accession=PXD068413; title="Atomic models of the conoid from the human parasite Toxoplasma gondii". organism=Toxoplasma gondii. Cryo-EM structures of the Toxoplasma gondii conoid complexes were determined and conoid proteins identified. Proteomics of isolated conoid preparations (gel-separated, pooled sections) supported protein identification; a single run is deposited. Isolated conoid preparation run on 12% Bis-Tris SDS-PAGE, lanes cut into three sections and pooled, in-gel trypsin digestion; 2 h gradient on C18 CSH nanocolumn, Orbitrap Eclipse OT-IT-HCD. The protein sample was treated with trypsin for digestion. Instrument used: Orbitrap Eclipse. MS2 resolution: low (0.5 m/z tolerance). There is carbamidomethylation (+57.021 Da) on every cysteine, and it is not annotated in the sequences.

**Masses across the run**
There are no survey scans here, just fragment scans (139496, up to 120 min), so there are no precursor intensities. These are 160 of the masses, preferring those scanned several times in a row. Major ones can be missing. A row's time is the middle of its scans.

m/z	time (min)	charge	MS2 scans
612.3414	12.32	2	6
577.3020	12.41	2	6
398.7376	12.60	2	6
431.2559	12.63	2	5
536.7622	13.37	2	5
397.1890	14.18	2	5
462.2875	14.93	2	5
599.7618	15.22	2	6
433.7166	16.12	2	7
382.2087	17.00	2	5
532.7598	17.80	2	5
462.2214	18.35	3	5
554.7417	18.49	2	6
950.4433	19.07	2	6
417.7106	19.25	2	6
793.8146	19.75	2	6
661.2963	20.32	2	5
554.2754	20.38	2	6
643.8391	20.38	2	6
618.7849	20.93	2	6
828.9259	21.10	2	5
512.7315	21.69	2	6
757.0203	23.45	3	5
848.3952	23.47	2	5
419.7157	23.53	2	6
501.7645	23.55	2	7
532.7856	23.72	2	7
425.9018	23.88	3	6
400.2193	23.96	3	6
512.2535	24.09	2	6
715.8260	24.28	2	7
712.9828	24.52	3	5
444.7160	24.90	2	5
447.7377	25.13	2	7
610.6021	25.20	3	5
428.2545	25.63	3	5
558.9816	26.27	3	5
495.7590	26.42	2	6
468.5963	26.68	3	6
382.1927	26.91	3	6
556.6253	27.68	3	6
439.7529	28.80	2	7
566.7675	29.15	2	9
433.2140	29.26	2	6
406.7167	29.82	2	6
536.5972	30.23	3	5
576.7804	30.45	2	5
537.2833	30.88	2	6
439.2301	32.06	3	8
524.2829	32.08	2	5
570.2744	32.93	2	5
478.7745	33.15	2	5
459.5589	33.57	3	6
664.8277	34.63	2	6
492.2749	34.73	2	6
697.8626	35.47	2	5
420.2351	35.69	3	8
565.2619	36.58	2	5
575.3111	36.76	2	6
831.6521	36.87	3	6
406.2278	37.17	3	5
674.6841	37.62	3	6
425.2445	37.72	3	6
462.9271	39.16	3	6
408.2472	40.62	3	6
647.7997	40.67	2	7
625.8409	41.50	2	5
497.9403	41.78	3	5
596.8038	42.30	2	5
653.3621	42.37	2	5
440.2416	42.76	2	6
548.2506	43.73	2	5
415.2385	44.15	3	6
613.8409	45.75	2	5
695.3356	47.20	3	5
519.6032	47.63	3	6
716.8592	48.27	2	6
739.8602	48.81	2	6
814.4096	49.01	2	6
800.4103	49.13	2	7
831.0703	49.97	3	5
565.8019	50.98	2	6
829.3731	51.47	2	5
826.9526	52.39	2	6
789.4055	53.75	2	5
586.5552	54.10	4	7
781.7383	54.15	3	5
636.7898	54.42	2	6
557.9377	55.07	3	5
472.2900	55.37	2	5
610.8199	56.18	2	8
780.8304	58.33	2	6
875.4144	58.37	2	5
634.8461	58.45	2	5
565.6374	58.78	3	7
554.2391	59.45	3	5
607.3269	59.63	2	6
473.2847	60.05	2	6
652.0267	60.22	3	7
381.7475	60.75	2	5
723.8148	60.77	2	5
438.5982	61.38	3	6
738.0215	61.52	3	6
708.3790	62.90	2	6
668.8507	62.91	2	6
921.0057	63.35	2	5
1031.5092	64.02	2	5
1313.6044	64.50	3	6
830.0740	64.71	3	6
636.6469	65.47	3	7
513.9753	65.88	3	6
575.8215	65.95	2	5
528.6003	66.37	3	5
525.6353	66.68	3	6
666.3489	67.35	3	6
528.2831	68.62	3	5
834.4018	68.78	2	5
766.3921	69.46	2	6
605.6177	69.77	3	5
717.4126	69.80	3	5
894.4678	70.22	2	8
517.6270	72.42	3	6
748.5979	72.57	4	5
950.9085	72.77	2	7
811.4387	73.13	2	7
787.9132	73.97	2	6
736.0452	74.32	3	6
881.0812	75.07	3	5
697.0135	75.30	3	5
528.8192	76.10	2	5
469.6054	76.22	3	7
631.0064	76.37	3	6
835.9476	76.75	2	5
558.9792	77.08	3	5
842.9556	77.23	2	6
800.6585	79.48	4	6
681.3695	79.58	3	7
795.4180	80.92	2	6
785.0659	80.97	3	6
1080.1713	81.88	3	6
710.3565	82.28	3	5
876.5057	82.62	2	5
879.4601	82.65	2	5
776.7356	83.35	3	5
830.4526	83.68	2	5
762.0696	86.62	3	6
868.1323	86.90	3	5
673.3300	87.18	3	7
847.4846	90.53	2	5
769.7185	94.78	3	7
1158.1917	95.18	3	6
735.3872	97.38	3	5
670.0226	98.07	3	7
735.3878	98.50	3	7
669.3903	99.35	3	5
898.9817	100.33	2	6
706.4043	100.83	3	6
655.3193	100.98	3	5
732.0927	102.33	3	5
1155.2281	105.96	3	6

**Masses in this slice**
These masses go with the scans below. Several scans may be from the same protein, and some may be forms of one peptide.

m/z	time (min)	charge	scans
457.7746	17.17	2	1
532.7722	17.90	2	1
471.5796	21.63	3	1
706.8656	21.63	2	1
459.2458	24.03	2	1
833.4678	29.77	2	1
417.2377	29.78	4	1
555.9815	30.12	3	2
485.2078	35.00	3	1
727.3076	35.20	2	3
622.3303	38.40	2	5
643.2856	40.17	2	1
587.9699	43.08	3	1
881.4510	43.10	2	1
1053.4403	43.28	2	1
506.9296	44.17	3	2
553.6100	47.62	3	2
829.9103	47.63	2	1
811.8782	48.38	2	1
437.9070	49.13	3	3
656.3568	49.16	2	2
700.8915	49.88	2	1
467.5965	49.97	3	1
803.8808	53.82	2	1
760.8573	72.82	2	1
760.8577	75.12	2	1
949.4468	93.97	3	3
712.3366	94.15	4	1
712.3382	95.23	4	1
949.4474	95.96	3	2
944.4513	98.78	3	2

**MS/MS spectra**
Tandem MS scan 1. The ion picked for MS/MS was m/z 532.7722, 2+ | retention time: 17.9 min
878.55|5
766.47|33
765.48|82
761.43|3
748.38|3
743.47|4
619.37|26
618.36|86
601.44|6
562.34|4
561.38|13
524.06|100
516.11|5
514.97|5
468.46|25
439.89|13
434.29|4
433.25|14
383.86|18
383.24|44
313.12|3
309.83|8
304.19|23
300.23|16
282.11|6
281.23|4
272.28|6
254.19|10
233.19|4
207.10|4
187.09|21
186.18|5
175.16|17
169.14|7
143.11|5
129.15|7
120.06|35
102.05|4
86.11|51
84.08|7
Possible identities: {"EGIFGKEER": "high"}
What each peak is: 86.11 = imm(L/I); 102.05 = a1; 120.06 = imm(F); 169.14 = b2-H2O; 175.16 = y1; 187.09 = b2; 281.23 = y4(2+); 282.11 = b3-H2O; 300.23 = b3; 304.19 = y2; 309.83 = y5(2+); 383.24 = y6(2+); 433.25 = y3; 434.29 = y3 M+1; 439.89 = y7(2+); 468.46 = y8(2+); 524.06 = p-H2O(2+); 561.38 = y4; 562.34 = y4 M+1; 601.44 = y5-NH3; 618.36 = y5; 619.37 = y5 M+1; 743.47 = b7-H2O; 748.38 = y6-NH3; 761.43 = b7; 765.48 = y6; 766.47 = y6 M+1; 878.55 = y7

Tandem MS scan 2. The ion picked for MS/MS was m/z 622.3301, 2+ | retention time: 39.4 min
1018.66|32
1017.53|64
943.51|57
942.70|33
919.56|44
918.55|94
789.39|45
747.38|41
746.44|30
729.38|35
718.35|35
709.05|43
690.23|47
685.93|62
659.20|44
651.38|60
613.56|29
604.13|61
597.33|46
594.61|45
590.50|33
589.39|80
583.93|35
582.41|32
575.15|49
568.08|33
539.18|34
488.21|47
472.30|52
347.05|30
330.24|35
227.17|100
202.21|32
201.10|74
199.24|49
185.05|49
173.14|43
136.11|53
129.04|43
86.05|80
Possible identities: {"LLVEAETPTDR": "high"}
What each peak is: 199.24 = a2; 227.17 = b2; 488.21 = y4; 589.39 = y5; 590.50 = y5 M+1; 613.56 = p-H2O(2+); 718.35 = y6; 789.39 = y7; 918.55 = y8; 919.56 = y8 M+1; 1017.53 = y9; 1018.66 = y9 M+1

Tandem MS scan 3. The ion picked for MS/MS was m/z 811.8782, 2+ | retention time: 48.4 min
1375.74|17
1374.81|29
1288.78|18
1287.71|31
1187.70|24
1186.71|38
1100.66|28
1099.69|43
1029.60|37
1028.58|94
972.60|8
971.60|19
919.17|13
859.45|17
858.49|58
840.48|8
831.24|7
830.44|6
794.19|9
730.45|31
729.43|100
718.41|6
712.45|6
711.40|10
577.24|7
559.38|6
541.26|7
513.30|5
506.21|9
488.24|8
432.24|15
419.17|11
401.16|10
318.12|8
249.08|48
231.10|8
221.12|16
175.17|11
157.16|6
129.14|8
Possible identities: {"M(+15.99)TSTSAGLEPAEAWR": "high"}
What each peak is: 157.16 = y1-H2O; 175.17 = y1; 221.12 = a2; 231.10 = b2-H2O; 249.08 = b2; 318.12 = b3-H2O; 419.17 = b4-H2O; 432.24 = y3; 506.21 = b5-H2O; 541.26 = y10-H2O(2+); 577.24 = b6-H2O; 711.40 = y6-H2O; 729.43 = y6; 730.45 = y6 M+1; 840.48 = y7-H2O; 858.49 = y7; 859.45 = y7 M+1; 971.60 = y8; 972.60 = y8 M+1; 1028.58 = y9; 1029.60 = y9 M+1; 1099.69 = y10; 1100.66 = y10 M+1; 1186.71 = y11; 1187.70 = y11 M+1; 1287.71 = y12; 1288.78 = y12 M+1; 1374.81 = y13; 1375.74 = y13 M+1

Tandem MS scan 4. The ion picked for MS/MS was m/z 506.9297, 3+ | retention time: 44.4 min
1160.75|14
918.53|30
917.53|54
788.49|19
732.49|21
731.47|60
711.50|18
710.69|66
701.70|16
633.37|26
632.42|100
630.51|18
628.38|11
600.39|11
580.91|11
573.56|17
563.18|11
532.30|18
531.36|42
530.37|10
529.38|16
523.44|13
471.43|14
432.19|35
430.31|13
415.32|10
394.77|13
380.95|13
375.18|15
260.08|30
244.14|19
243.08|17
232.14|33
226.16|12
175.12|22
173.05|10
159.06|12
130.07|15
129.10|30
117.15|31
Possible identities: {"VCVDKWVTVQER": "high"}
What each peak is: 159.06 = imm(W); 175.12 = y1; 232.14 = a2; 260.08 = b2; 394.77 = b6(2+); 432.19 = y3; 523.44 = y8(2+); 531.36 = y4; 532.30 = y4 M+1; 580.91 = y9(2+); 630.51 = y10(2+); 632.42 = y5; 633.37 = y5 M+1; 710.69 = y11(2+); 731.47 = y6; 732.49 = y6 M+1; 788.49 = b6; 917.53 = y7; 918.53 = y7 M+1; 1160.75 = y9

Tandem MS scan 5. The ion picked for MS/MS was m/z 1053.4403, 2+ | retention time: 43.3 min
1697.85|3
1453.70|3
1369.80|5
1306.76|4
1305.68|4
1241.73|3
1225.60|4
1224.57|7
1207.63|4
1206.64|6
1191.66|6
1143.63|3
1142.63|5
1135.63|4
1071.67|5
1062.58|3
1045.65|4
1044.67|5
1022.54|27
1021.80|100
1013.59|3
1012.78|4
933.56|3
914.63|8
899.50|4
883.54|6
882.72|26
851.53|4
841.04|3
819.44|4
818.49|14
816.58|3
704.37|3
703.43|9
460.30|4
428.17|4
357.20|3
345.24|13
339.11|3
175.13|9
Possible identities: {"YDM(+15.99)ARFDEEDASAEDAVR": "high"}
What each peak is: 175.13 = y1; 345.24 = y3; 460.30 = y4; 818.49 = y8; 819.44 = y8 M+1; 841.04 = y15(2+); 914.63 = y16(2+); 933.56 = y9; 1062.58 = y10; 1191.66 = y11; 1306.76 = y12; 1453.70 = y13

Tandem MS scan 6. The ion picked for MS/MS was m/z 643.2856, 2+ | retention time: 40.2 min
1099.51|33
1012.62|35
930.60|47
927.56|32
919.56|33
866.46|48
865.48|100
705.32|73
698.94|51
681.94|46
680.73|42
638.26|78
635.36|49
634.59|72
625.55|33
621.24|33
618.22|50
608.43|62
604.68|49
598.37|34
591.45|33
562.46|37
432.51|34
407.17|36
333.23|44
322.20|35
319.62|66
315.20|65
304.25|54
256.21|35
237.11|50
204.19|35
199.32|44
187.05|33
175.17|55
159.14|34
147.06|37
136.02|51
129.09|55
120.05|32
Possible identities: {"VSSFCSGEAWR": "high"}
What each peak is: 120.05 = imm(F); 175.17 = y1; 187.05 = b2; 256.21 = b3-H2O; 618.22 = y5; 634.59 = p-H2O(2+); 705.32 = y6; 865.48 = y7; 866.46 = y7 M+1; 1012.62 = y8; 1099.51 = y9

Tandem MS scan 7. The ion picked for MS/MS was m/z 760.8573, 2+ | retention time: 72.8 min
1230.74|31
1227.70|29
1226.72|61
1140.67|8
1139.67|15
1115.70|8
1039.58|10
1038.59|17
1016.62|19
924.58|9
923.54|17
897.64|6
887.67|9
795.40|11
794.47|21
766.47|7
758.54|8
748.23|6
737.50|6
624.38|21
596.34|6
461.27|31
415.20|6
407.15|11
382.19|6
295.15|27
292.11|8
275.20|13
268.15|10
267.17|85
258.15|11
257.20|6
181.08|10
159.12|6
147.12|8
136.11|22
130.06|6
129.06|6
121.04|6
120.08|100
Possible identities: {"FFSTDEGLYWQK": "high"}
What each peak is: 129.06 = y1-H2O; 136.11 = imm(Y); 147.12 = y1; 159.12 = imm(W); 257.20 = y2-H2O; 258.15 = y2-NH3; 267.17 = a2; 275.20 = y2; 295.15 = b2; 382.19 = b3; 461.27 = y3; 624.38 = y4; 737.50 = y5; 766.47 = b7-H2O; 794.47 = y6; 795.40 = y6 M+1; 897.64 = b8; 923.54 = y7; 924.58 = y7 M+1; 1038.59 = y8; 1039.58 = y8 M+1; 1139.67 = y9; 1140.67 = y9 M+1; 1226.72 = y10; 1227.70 = y10 M+1

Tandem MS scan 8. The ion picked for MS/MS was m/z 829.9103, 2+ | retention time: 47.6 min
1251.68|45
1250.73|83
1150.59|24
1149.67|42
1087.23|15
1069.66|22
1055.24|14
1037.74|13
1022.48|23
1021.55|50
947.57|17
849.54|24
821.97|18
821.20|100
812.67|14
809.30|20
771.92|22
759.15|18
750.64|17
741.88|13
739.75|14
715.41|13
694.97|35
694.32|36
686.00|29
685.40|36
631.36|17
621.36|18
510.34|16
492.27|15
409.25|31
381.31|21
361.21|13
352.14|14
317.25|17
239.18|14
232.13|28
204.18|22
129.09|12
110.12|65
Possible identities: {"ASLHTQGDVEFLEGR": "high"}
What each peak is: 110.12 = imm(H); 232.13 = y2; 361.21 = y3; 381.31 = a4; 409.25 = b4; 492.27 = b5-H2O; 510.34 = b5; 621.36 = y5 or b6-NH3; 685.40 = y12-H2O(2+); 694.32 = y12(2+); 750.64 = y6; 821.20 = p-H2O(2+); 849.54 = y7; 947.57 = y8-NH3; 1021.55 = y9; 1022.48 = y9 M+1; 1149.67 = y10; 1150.59 = y10 M+1; 1250.73 = y11; 1251.68 = y11 M+1

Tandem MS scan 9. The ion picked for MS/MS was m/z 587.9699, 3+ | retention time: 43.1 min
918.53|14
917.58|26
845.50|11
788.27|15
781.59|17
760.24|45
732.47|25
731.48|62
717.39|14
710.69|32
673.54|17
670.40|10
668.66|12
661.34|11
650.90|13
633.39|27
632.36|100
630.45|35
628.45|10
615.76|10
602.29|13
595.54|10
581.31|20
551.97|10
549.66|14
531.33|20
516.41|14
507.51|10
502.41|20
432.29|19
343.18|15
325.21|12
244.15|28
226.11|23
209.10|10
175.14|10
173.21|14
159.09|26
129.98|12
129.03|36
Relative to scan 4, the neutral mass is about 243.12 Da heavier. The peaks in common include scan 4's y1, y3, y4, y5, y6, y7, y10(2+) and y11(2+). Shifted by that mass, divided by the ion's charge: scan 4's b6(2+) to 516.41 (b8(2+) here).
Possible identities: {"DKVCVDKWVTVQER": "high"}
What each peak is: 159.09 = imm(W); 175.14 = y1; 226.11 = b2-H2O; 244.15 = b2; 325.21 = b3-H2O; 343.18 = b3; 432.29 = y3; 516.41 = b8(2+); 531.33 = y4; 602.29 = b5; 630.45 = y10(2+); 632.36 = y5; 633.39 = y5 M+1; 710.69 = y11(2+); 717.39 = b6; 731.48 = y6; 732.47 = y6 M+1; 760.24 = y12(2+); 845.50 = b7; 917.58 = y7; 918.53 = y7 M+1

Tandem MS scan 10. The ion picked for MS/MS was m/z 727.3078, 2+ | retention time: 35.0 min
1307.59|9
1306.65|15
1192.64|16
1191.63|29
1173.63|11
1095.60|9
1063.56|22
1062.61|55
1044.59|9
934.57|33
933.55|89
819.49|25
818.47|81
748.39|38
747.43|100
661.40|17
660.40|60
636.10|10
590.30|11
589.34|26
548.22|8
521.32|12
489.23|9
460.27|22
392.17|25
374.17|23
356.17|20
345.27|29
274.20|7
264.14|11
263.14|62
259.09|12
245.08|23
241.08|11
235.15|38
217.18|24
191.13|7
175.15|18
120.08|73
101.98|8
Compared with scan 5, the neutral mass is about 652.26 Da lighter. The peaks in common include that scan's y1, y3, y4, y8, y9, y10, y11 and y12.
Possible identities: {"FDEEDASAEDAVR": "high"}
What each peak is: 175.15 = y1; 235.15 = a2; 245.08 = b2-H2O; 263.14 = b2; 274.20 = y2; 345.27 = y3; 374.17 = b3-H2O; 392.17 = b3; 460.27 = y4; 521.32 = b4; 589.34 = y5; 590.30 = y5 M+1; 660.40 = y6; 661.40 = y6 M+1; 747.43 = y7; 748.39 = y7 M+1; 818.47 = y8; 819.49 = y8 M+1; 933.55 = y9; 934.57 = y9 M+1; 1044.59 = y10-H2O; 1062.61 = y10; 1063.56 = y10 M+1; 1173.63 = y11-H2O; 1191.63 = y11; 1192.64 = y11 M+1; 1306.65 = y12; 1307.59 = y12 M+1

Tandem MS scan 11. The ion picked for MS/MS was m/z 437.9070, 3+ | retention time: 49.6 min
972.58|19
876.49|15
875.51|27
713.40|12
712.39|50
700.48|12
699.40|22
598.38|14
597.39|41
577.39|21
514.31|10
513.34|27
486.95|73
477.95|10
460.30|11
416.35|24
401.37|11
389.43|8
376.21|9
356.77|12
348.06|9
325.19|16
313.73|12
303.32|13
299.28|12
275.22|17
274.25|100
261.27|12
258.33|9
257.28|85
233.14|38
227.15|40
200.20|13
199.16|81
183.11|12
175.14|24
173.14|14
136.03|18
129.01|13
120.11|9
Possible identities: {"LLIPYDHADVR": "high"}
What each peak is: 136.03 = imm(Y); 175.14 = y1; 199.16 = a2; 227.15 = b2; 274.25 = y2; 299.28 = y5(2+); 325.19 = y8(3+); 356.77 = y6(2+); 460.30 = y4; 477.95 = y8-H2O(2+); 486.95 = y8(2+); 597.39 = y5; 598.38 = y5 M+1; 712.39 = y6; 713.40 = y6 M+1; 875.51 = y7; 876.49 = y7 M+1; 972.58 = y8

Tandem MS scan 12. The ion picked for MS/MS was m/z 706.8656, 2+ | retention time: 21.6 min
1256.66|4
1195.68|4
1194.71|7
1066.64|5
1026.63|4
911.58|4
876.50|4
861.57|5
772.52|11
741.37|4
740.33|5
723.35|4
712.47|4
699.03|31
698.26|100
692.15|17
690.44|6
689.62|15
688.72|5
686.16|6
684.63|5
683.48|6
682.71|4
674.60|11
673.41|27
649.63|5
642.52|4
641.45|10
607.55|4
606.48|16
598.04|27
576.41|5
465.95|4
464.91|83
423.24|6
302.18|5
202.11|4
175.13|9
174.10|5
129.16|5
Possible identities: {"NSPADRVPGSISGR": "high"}
What each peak is: 174.10 = a2; 175.13 = y1; 202.11 = b2; 302.18 = y3-NH3; 464.91 = y9(2+); 576.41 = y6; 606.48 = y12(2+); 641.45 = b6; 642.52 = b6 M+1; 673.41 = y7; 674.60 = y7 M+1; 698.26 = p-H2O(2+); 712.47 = a7; 723.35 = b7-NH3; 740.33 = b7; 772.52 = y8; 876.50 = b9-H2O; 911.58 = y9-NH3; 1026.63 = y10-NH3; 1066.64 = a11; 1194.71 = y12-NH3; 1195.68 = y12-NH3 M+1

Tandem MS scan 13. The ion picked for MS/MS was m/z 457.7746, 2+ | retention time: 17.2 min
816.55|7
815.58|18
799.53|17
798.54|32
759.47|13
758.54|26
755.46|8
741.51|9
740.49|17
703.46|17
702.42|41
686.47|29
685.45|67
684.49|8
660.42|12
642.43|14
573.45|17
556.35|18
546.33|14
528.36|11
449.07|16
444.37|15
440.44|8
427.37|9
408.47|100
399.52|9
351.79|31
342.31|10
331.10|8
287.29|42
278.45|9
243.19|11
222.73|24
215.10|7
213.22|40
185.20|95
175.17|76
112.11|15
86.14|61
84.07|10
Possible identities: {"VLEEIRR": "low", "VLEELRR": "low"}
The sequence fits with Ile and with Leu.
What each peak is (top candidate): 86.14 = imm(L/I); 175.17 = y1; 185.20 = a2; 213.22 = b2; 287.29 = y4(2+); 331.10 = y2; 342.31 = b3; 351.79 = y5(2+); 408.47 = y6(2+); 427.37 = y3-NH3; 444.37 = y3; 449.07 = p-H2O(2+); 556.35 = y4-NH3 or a5; 573.45 = y4; 684.49 = y5-H2O; 685.45 = y5-NH3; 686.47 = y5-NH3 M+1; 702.42 = y5; 703.46 = y5 M+1; 740.49 = b6; 741.51 = b6 M+1; 798.54 = y6-NH3; 799.53 = y6-NH3 M+1; 815.58 = y6; 816.55 = y6 M+1

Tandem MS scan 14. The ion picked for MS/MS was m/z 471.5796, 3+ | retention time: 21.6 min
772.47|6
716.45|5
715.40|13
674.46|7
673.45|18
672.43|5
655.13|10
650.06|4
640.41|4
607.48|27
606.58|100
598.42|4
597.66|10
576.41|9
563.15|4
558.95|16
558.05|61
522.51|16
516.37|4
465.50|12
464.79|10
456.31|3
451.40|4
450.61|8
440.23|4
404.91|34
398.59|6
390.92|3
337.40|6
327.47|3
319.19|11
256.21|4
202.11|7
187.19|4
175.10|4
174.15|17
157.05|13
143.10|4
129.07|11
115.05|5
The same neutral mass as scan 12, in a different charge state and at about the same time. Recurring here: scan 12's b2, y6, y7, y8, y9(2+) and y12(2+).
Possible identities: {"NSPADRVPGSISGR": "high"}
What each peak is: 157.05 = y1-H2O; 174.15 = a2; 202.11 = b2; 319.19 = y3; 337.40 = y7(2+); 404.91 = y12(3+); 464.79 = y9(2+); 522.51 = y10(2+); 558.05 = y11(2+); 576.41 = y6; 606.58 = y12(2+); 650.06 = y13(2+); 673.45 = y7; 674.46 = y7 M+1; 772.47 = y8

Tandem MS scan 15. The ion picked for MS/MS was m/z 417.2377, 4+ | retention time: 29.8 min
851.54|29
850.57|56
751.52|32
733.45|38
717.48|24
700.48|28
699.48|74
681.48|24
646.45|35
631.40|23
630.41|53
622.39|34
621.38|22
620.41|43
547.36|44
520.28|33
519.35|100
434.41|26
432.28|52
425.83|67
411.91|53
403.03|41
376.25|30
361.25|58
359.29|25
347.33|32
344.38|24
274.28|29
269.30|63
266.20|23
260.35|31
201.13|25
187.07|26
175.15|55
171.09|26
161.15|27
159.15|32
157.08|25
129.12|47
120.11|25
Possible identities: {"HKVTVEGVVPTSASVR": "high"}
What each peak is: 157.08 = y1-H2O; 175.15 = y1; 260.35 = y5(2+); 266.20 = b2; 274.28 = y2; 347.33 = b3-H2O; 359.29 = y7(2+); 361.25 = y3; 376.25 = b7(2+); 425.83 = b8(2+); 432.28 = y4; 519.35 = y5; 520.28 = y5 M+1; 547.36 = b5-H2O; 620.41 = y6; 621.38 = y6 M+1; 717.48 = y7; 733.45 = b7-H2O; 751.52 = b7; 850.57 = b8; 851.54 = b8 M+1

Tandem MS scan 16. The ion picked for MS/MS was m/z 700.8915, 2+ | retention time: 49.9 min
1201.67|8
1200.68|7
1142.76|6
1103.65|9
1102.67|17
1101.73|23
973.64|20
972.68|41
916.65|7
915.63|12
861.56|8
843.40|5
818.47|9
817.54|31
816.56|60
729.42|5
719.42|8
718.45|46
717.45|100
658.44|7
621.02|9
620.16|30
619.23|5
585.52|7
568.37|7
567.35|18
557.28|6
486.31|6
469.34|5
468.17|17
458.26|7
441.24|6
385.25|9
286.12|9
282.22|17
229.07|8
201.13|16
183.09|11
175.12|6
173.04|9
Against scan 15, the neutral mass is about 265.15 Da lighter. Shared peaks include scan 15's y1 and y7. Shifted by that mass: that scan's b7 to 486.31 (b5 here), b8 to 585.52 (b6 here).
Possible identities: {"VTVEGVVPTSASVR": "high"}
What each peak is: 175.12 = y1; 183.09 = b2-H2O; 201.13 = b2; 282.22 = b3-H2O; 486.31 = b5; 557.28 = a6; 567.35 = b6-H2O; 585.52 = b6; 717.45 = y7; 718.45 = y7 M+1; 816.56 = y8; 817.54 = y8 M+1; 915.63 = y9; 916.65 = y9 M+1; 972.68 = y10; 973.64 = y10 M+1; 1101.73 = y11; 1102.67 = y11 M+1; 1200.68 = y12

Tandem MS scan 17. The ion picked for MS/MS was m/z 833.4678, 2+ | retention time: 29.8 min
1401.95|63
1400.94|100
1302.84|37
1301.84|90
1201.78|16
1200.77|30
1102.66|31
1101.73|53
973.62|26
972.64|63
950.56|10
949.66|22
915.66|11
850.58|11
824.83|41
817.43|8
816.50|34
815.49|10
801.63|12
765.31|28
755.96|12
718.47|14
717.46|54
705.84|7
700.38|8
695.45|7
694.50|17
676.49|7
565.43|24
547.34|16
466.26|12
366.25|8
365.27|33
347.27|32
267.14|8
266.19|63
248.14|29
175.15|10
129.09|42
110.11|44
Same neutral mass as scan 15, in a different charge state and at about the same time. Recurring here: scan 15's b2, b8, y1 and y7.
Possible identities: {"HKVTVEGVVPTSASVR": "high"}
What each peak is: 175.15 = y1; 248.14 = b2-H2O; 266.19 = b2; 347.27 = b3-H2O; 365.27 = b3; 366.25 = b3 M+1; 466.26 = b4; 547.34 = b5-H2O; 565.43 = b5; 676.49 = b6-H2O; 694.50 = b6; 695.45 = b6 M+1; 700.38 = y7-NH3; 717.46 = y7; 718.47 = y7 M+1; 755.96 = y15-H2O(2+); 765.31 = y15(2+); 816.50 = y8; 817.43 = y8 M+1; 824.83 = p-H2O(2+); 850.58 = b8; 915.66 = y9; 949.66 = b9; 950.56 = b9 M+1; 972.64 = y10; 973.62 = y10 M+1; 1101.73 = y11; 1102.66 = y11 M+1; 1200.77 = y12; 1201.78 = y12 M+1; 1301.84 = y13; 1302.84 = y13 M+1; 1400.94 = y14; 1401.95 = y14 M+1

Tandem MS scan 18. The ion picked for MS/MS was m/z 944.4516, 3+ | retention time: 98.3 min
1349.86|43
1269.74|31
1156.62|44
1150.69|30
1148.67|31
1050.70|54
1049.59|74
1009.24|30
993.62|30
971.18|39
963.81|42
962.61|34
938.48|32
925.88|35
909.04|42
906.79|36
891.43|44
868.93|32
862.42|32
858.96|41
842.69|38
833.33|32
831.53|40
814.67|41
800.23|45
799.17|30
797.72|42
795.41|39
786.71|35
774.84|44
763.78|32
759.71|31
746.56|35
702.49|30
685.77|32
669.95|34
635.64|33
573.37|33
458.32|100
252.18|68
Possible identities: {"FVATFM(+15.99)QEGELLVNSVSMEEDPSVR selected as M+1": "fairly high"}
What each peak is: 458.32 = y4; 573.37 = y5; 702.49 = y6; 831.53 = y7; 891.43 = b16(2+); 938.48 = p-H2O(3+); 962.61 = y8; 1049.59 = y9; 1050.70 = y9 M+1; 1148.67 = y10; 1156.62 = b10; 1269.74 = b11; 1349.86 = y12

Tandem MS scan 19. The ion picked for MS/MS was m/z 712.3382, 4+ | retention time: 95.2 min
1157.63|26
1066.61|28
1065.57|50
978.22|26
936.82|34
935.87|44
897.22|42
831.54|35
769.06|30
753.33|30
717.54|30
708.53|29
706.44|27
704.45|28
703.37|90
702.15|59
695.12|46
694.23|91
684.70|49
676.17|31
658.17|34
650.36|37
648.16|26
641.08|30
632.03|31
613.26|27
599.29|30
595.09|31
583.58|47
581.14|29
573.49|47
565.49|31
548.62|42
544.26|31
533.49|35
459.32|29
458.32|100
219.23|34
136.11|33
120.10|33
Possible identities: {"FVATFM(+15.99)QEGELLVNSVSM(+15.99)EEDPSVR": "fairly high"}
What each peak is: 120.10 = imm(F); 219.23 = a2; 458.32 = y4; 459.32 = y4 M+1; 533.49 = y9(2+); 573.49 = y5; 702.15 = y6; 831.54 = y7; 978.22 = y8; 1065.57 = y9; 1066.61 = y9 M+1

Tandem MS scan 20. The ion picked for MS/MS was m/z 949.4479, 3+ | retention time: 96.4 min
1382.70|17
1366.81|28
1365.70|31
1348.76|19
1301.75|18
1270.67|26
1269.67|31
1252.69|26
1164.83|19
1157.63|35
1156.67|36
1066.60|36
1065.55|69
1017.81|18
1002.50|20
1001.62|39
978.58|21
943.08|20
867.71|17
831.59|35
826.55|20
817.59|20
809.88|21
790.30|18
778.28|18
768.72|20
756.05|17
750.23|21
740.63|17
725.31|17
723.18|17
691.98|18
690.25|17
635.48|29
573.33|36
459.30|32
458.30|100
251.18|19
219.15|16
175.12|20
Same neutral mass as scan 19, in a different charge state. The peaks in common include that scan's y4, y5, y7, y8 and y9.
Possible identities: {"FVATFM(+15.99)QEGELLVNSVSM(+15.99)EEDPSVR": "fairly high"}
What each peak is: 175.12 = y1; 219.15 = a2; 458.30 = y4; 459.30 = y4 M+1; 573.33 = y5; 635.48 = b11(2+); 691.98 = b12(2+); 831.59 = y7; 978.58 = y8; 1065.55 = y9; 1066.60 = y9 M+1; 1156.67 = b10; 1164.83 = y10; 1252.69 = b11-NH3; 1269.67 = b11; 1270.67 = b11 M+1; 1365.70 = y12; 1366.81 = y12 M+1; 1382.70 = b12

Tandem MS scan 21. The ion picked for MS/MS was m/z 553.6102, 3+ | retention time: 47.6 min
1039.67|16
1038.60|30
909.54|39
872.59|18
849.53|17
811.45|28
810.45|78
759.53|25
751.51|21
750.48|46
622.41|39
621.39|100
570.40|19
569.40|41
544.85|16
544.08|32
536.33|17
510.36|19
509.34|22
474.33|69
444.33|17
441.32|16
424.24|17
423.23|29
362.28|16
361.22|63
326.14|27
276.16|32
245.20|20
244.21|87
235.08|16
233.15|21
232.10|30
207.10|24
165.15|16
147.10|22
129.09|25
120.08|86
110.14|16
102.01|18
The same neutral mass as scan 8, in a different charge state and at about the same time. The peaks in common include that scan's y2, y3, y6 and y7.
Possible identities: {"ASLHTQGDVEFLEGR": "high"}
What each peak is: 110.14 = imm(H); 120.08 = imm(F); 232.10 = y2; 244.21 = a3; 361.22 = y3; 362.28 = y3 M+1; 474.33 = y4; 621.39 = y5; 622.41 = y5 M+1; 750.48 = y6; 751.51 = y6 M+1; 810.45 = b8; 811.45 = b8 M+1; 849.53 = y7; 909.54 = b9; 1038.60 = b10; 1039.67 = b10 M+1

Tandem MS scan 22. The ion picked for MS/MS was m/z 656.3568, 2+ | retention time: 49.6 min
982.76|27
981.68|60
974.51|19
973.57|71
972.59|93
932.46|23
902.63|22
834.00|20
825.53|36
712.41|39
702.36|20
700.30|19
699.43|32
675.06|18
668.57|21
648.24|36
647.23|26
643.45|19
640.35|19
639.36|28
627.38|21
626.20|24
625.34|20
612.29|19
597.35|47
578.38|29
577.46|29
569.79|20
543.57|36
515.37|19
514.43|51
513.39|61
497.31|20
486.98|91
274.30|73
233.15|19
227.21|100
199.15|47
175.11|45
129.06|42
The same neutral mass as scan 11, in a different charge state and at about the same time. Recurring here: scan 11's b2, y1, y2, y5, y6, y8 and y8(2+).
Possible identities: {"LLIPYDHADVR": "high"}
What each peak is: 175.11 = y1; 199.15 = a2; 227.21 = b2; 274.30 = y2; 486.98 = y8(2+); 543.57 = y9(2+); 597.35 = y5; 647.23 = p-H2O(2+); 648.24 = p-NH3(2+); 712.41 = y6; 972.59 = y8; 973.57 = y8 M+1

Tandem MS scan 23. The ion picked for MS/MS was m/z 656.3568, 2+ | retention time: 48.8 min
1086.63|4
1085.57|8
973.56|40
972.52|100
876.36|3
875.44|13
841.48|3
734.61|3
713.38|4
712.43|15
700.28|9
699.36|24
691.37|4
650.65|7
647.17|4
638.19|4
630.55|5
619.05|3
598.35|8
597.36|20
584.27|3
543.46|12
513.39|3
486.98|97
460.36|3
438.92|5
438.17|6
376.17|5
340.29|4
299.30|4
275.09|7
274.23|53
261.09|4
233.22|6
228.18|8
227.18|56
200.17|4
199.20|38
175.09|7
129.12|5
Same precursor as scan 22. Shared peaks include that scan's b2, y1, y2, y5, y6, y8, y8(2+) and y9(2+).
Possible identities: {"LLIPYDHADVR": "high"}
What each peak is: 175.09 = y1; 199.20 = a2; 227.18 = b2; 274.23 = y2; 299.30 = y5(2+); 340.29 = b3; 438.17 = y7(2+); 460.36 = y4; 486.98 = y8(2+); 543.46 = y9(2+); 597.36 = y5; 598.35 = y5 M+1; 712.43 = y6; 713.38 = y6 M+1; 875.44 = y7; 876.36 = y7 M+1; 972.52 = y8; 973.56 = y8 M+1; 1085.57 = y9; 1086.63 = y9 M+1

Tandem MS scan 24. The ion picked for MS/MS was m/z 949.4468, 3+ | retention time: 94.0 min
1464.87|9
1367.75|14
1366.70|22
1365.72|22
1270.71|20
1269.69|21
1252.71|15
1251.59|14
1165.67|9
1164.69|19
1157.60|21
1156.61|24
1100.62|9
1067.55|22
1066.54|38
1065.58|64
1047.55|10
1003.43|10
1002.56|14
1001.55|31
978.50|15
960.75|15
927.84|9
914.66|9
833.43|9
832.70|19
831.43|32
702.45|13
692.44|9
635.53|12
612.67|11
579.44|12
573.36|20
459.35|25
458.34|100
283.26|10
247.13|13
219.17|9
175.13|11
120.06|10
The same precursor as scan 20, but 2 min earlier. Shared peaks include scan 20's y1, y4, y5, y7, y8, y9, y10 and y12.
Possible identities: {"FVATFM(+15.99)QEGELLVNSVSM(+15.99)EEDPSVR": "high"}
What each peak is: 175.13 = y1; 219.17 = a2; 247.13 = b2; 458.34 = y4; 459.35 = y4 M+1; 573.36 = y5; 635.53 = b11(2+); 702.45 = y6; 831.43 = y7; 978.50 = y8; 1047.55 = y9-H2O; 1065.58 = y9; 1066.54 = y9 M+1; 1156.61 = b10; 1157.60 = b10 M+1; 1164.69 = y10; 1165.67 = y10 M+1; 1251.59 = y11; 1252.71 = b11-NH3; 1269.69 = b11; 1270.71 = b11 M+1; 1365.72 = y12; 1366.70 = y12 M+1; 1464.87 = y13 or b13-NH3

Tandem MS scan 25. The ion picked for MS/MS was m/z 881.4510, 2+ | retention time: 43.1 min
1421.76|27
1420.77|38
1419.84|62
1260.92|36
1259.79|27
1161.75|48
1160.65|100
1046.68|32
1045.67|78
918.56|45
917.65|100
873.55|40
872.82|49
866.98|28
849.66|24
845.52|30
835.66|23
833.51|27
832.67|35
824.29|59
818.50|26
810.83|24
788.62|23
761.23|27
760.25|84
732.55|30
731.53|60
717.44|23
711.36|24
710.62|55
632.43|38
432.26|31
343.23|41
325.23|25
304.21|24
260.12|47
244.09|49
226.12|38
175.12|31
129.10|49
Same neutral mass as scan 9, in a different charge state and at about the same time. Recurring here: scan 9's b7, y1, y3, y5, y6, y7, y11(2+) and y12(2+).
Possible identities: {"DKVCVDKWVTVQER": "high"}
What each peak is: 175.12 = y1; 226.12 = b2-H2O; 244.09 = b2; 304.21 = y2; 325.23 = b3-H2O; 343.23 = b3; 432.26 = y3; 632.43 = y5; 710.62 = y11(2+); 717.44 = b6; 731.53 = y6; 732.55 = y6 M+1; 760.25 = y12(2+); 824.29 = y13(2+); 845.52 = b7; 872.82 = p-H2O(2+); 917.65 = y7; 918.56 = y7 M+1; 1045.67 = y8; 1046.68 = y8 M+1; 1160.65 = y9; 1161.75 = y9 M+1; 1259.79 = y10; 1419.84 = y11; 1420.77 = y11 M+1

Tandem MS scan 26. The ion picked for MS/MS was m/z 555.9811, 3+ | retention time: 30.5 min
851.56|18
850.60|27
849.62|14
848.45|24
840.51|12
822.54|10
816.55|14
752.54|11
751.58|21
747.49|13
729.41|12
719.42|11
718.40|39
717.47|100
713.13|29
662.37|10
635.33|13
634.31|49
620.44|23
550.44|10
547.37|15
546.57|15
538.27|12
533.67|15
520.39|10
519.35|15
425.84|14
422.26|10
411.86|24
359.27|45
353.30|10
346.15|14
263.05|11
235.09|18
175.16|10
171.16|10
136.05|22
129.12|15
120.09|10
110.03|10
The same neutral mass as scan 15, in a different charge state. Shared peaks include that scan's b7, b8, b8(2+), y1, y5, y6, y7 and y7(2+).
Possible identities: {"HKVTVEGVVPTSASVR": "fairly high"}
What each peak is: 175.16 = y1; 359.27 = y7(2+); 425.84 = b8(2+); 519.35 = y5; 547.37 = b5-H2O; 620.44 = y6; 717.47 = y7; 718.40 = y7 M+1; 751.58 = b7; 752.54 = b7 M+1; 816.55 = y8; 850.60 = b8; 851.56 = b8 M+1

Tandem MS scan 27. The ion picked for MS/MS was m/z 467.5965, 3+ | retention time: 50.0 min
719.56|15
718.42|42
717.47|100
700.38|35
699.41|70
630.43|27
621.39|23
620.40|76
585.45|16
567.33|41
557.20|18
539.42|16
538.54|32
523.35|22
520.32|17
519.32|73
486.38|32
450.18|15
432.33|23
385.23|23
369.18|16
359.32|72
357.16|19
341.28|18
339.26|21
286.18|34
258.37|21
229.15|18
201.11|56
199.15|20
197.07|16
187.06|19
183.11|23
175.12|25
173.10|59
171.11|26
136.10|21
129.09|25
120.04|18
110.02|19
The same neutral mass as scan 16, in a different charge state and at about the same time. Shared peaks include that scan's b2, b5, b6, y1 and y7.
Possible identities: {"VTVEGVVPTSASVR": "high"}
What each peak is: 173.10 = a2; 175.12 = y1; 183.11 = b2-H2O; 201.11 = b2; 359.32 = y7(2+); 432.33 = y4; 486.38 = b5; 519.32 = y5; 520.32 = y5 M+1; 567.33 = b6-H2O; 585.45 = b6; 620.40 = y6; 621.39 = y6 M+1; 717.47 = y7; 718.42 = y7 M+1

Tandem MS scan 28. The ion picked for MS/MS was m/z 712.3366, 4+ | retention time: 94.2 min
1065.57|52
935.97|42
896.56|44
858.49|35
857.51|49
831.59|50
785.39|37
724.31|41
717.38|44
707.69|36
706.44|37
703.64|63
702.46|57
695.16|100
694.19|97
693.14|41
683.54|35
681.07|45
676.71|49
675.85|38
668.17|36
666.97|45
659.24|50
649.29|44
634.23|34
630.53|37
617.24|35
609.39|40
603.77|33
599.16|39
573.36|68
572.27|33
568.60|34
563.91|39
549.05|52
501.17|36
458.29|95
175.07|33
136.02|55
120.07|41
Same neutral mass as scan 24, in a different charge state and at about the same time. The peaks in common include that scan's y1, y4, y5, y6, y7 and y9.
Possible identities: {"FVATFM(+15.99)QEGELLVNSVSM(+15.99)EEDPSVR": "fairly high"}
What each peak is: 120.07 = imm(F); 175.07 = y1; 458.29 = y4; 573.36 = y5; 683.54 = y12(2+); 702.46 = y6; 831.59 = y7; 1065.57 = y9

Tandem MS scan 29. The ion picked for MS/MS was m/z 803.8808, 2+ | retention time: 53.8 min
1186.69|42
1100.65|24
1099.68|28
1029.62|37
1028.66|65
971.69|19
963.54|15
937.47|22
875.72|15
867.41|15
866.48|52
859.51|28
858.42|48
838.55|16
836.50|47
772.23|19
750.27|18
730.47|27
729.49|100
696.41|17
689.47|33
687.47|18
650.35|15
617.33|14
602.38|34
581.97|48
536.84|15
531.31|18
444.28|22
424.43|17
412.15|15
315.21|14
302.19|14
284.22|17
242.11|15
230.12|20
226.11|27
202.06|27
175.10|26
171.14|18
Relative to scan 3, the neutral mass is about 15.99 Da lighter. Shared peaks include that scan's y1, y6, y7, y8, y9, y10 and y11.
Possible identities: {"MTSTSAGLEPAEAWR": "high"}
What each peak is: 175.10 = y1; 302.19 = b3-H2O; 729.49 = y6; 730.47 = y6 M+1; 858.42 = y7; 859.51 = y7 M+1; 971.69 = y8; 1028.66 = y9; 1029.62 = y9 M+1; 1099.68 = y10; 1100.65 = y10 M+1; 1186.69 = y11

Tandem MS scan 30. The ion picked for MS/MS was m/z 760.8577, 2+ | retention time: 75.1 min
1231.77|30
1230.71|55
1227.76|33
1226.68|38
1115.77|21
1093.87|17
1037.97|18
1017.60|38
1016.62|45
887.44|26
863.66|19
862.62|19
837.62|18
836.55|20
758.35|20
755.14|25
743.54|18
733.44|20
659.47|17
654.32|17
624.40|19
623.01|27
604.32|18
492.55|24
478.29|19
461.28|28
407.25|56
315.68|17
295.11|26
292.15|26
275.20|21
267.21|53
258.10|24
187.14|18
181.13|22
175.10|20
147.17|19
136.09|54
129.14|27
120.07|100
The same precursor as scan 7, but 2 min later. The peaks in common include scan 7's b2, y1, y2, y3, y4 and y10.
Possible identities: {"FFSTDEGLYWQK": "fairly high"}
What each peak is: 129.14 = y1-H2O; 136.09 = imm(Y); 147.17 = y1; 258.10 = y2-NH3; 267.21 = a2; 275.20 = y2; 295.11 = b2; 461.28 = y3; 624.40 = y4; 1226.68 = y10; 1227.76 = y10 M+1

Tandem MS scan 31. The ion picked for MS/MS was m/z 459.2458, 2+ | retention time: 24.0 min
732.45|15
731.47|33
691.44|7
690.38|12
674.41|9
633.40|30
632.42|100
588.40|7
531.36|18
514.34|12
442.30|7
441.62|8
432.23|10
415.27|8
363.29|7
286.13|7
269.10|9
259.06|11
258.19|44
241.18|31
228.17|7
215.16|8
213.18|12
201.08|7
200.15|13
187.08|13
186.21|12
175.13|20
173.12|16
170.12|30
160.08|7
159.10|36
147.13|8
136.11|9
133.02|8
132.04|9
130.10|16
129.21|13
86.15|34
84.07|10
Relative to scan 4, the neutral mass is about 601.29 Da lighter. Shared peaks include scan 4's y1, y3, y4, y5 and y6.
Possible identities: {"WVTVQER": "fairly high"}
What each peak is: 175.13 = y1; 258.19 = a2; 415.27 = y3-NH3; 432.23 = y3; 514.34 = y4-NH3; 531.36 = y4; 632.42 = y5; 633.40 = y5 M+1; 731.47 = y6; 732.45 = y6 M+1

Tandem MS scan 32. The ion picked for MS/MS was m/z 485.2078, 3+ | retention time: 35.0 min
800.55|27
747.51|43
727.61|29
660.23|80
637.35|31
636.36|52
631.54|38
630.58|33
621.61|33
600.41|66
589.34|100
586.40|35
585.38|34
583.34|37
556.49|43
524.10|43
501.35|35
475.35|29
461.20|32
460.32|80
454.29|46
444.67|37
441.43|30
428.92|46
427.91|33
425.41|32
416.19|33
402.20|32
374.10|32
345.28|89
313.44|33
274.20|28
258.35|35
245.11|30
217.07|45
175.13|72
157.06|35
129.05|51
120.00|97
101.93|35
Same neutral mass as scan 10, at another charge and at about the same time. Recurring here: scan 10's y1, y2, y3, y4, y5 and y7.
Possible identities: {"FDEEDASAEDAVR": "high"}
What each peak is: 120.00 = imm(F); 175.13 = y1; 245.11 = b2-H2O; 274.20 = y2; 345.28 = y3; 374.10 = y7(2+) or b3-H2O; 460.32 = y4; 461.20 = y4 M+1; 589.34 = y5; 636.36 = b5; 747.51 = y7

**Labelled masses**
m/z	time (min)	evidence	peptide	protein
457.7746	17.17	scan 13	VLEEIRR (I or L uncertain)	CRAL/TRIO domain-containing protein (A0A7J6KF14)
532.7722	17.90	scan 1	EGIFGKEER	CRAL/TRIO domain-containing protein (A0A7J6KF14)
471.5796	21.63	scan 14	NSPADRVPGSISGR	CRAL/TRIO domain-containing protein (A0A7J6KF14)
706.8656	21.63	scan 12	NSPADRVPGSISGR	CRAL/TRIO domain-containing protein (A0A7J6KF14)
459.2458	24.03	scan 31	WVTVQER	CRAL/TRIO domain-containing protein (A0A7J6KF14)
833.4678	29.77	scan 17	HKVTVEGVVPTSASVR	CRAL/TRIO domain-containing protein (A0A7J6KF14)
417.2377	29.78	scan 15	HKVTVEGVVPTSASVR	CRAL/TRIO domain-containing protein (A0A7J6KF14)
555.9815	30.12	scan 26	HKVTVEGVVPTSASVR	CRAL/TRIO domain-containing protein (A0A7J6KF14)
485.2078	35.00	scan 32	FDEEDASAEDAVR	CRAL/TRIO domain-containing protein (A0A7J6KF14)
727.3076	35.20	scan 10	FDEEDASAEDAVR	CRAL/TRIO domain-containing protein (A0A7J6KF14)
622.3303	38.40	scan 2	LLVEAETPTDR	CRAL/TRIO domain-containing protein (A0A7J6KF14)
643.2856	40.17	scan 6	VSSFCSGEAWR	CRAL/TRIO domain-containing protein (A0A7J6KF14)
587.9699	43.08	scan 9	DKVCVDKWVTVQER	CRAL/TRIO domain-containing protein (A0A7J6KF14)
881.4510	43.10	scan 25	DKVCVDKWVTVQER	CRAL/TRIO domain-containing protein (A0A7J6KF14)
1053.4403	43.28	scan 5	YDM(+15.99)ARFDEEDASAEDAVR	CRAL/TRIO domain-containing protein (A0A7J6KF14)
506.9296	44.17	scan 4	VCVDKWVTVQER	CRAL/TRIO domain-containing protein (A0A7J6KF14)
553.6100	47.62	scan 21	ASLHTQGDVEFLEGR	CRAL/TRIO domain-containing protein (A0A7J6KF14)
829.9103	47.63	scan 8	ASLHTQGDVEFLEGR	CRAL/TRIO domain-containing protein (A0A7J6KF14)
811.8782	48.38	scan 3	M(+15.99)TSTSAGLEPAEAWR	CRAL/TRIO domain-containing protein (A0A7J6KF14)
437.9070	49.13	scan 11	LLIPYDHADVR	CRAL/TRIO domain-containing protein (A0A7J6KF14)
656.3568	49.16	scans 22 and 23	LLIPYDHADVR	CRAL/TRIO domain-containing protein (A0A7J6KF14)
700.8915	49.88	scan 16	VTVEGVVPTSASVR	CRAL/TRIO domain-containing protein (A0A7J6KF14)
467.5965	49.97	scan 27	VTVEGVVPTSASVR	CRAL/TRIO domain-containing protein (A0A7J6KF14)
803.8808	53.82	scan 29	MTSTSAGLEPAEAWR	CRAL/TRIO domain-containing protein (A0A7J6KF14)
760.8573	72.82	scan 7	FFSTDEGLYWQK	CRAL/TRIO domain-containing protein (A0A7J6KF14)
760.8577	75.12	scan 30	FFSTDEGLYWQK	CRAL/TRIO domain-containing protein (A0A7J6KF14)
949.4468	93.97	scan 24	FVATFM(+15.99)QEGELLVNSVSM(+15.99)EEDPSVR	CRAL/TRIO domain-containing protein (A0A7J6KF14)
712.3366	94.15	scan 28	FVATFM(+15.99)QEGELLVNSVSM(+15.99)EEDPSVR	CRAL/TRIO domain-containing protein (A0A7J6KF14)
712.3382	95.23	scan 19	FVATFM(+15.99)QEGELLVNSVSM(+15.99)EEDPSVR	CRAL/TRIO domain-containing protein (A0A7J6KF14)
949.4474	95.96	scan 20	FVATFM(+15.99)QEGELLVNSVSM(+15.99)EEDPSVR	CRAL/TRIO domain-containing protein (A0A7J6KF14)
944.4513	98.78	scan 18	FVATFM(+15.99)QEGELLVNSVSMEEDPSVR selected as M+1	CRAL/TRIO domain-containing protein (A0A7J6KF14)

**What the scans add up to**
- Scans 1, 2, 3, 4, 5, 6, 7, 8, 9, 10, 11, 12, 13, 14, 15, 16, 17, 18, 19, 20, 21, 22, 23, 24, 25, 26, 27, 28, 29, 30, 31 and 32: 17 peptides of CRAL/TRIO domain-containing protein (TGRH88_002040, A0A7J6KF14). These scans cover residues 27-37, 43-57, 60-73, 110-151, 166-181, 194-205, 221-245, 257-281 and 286-303 of its 883 residues.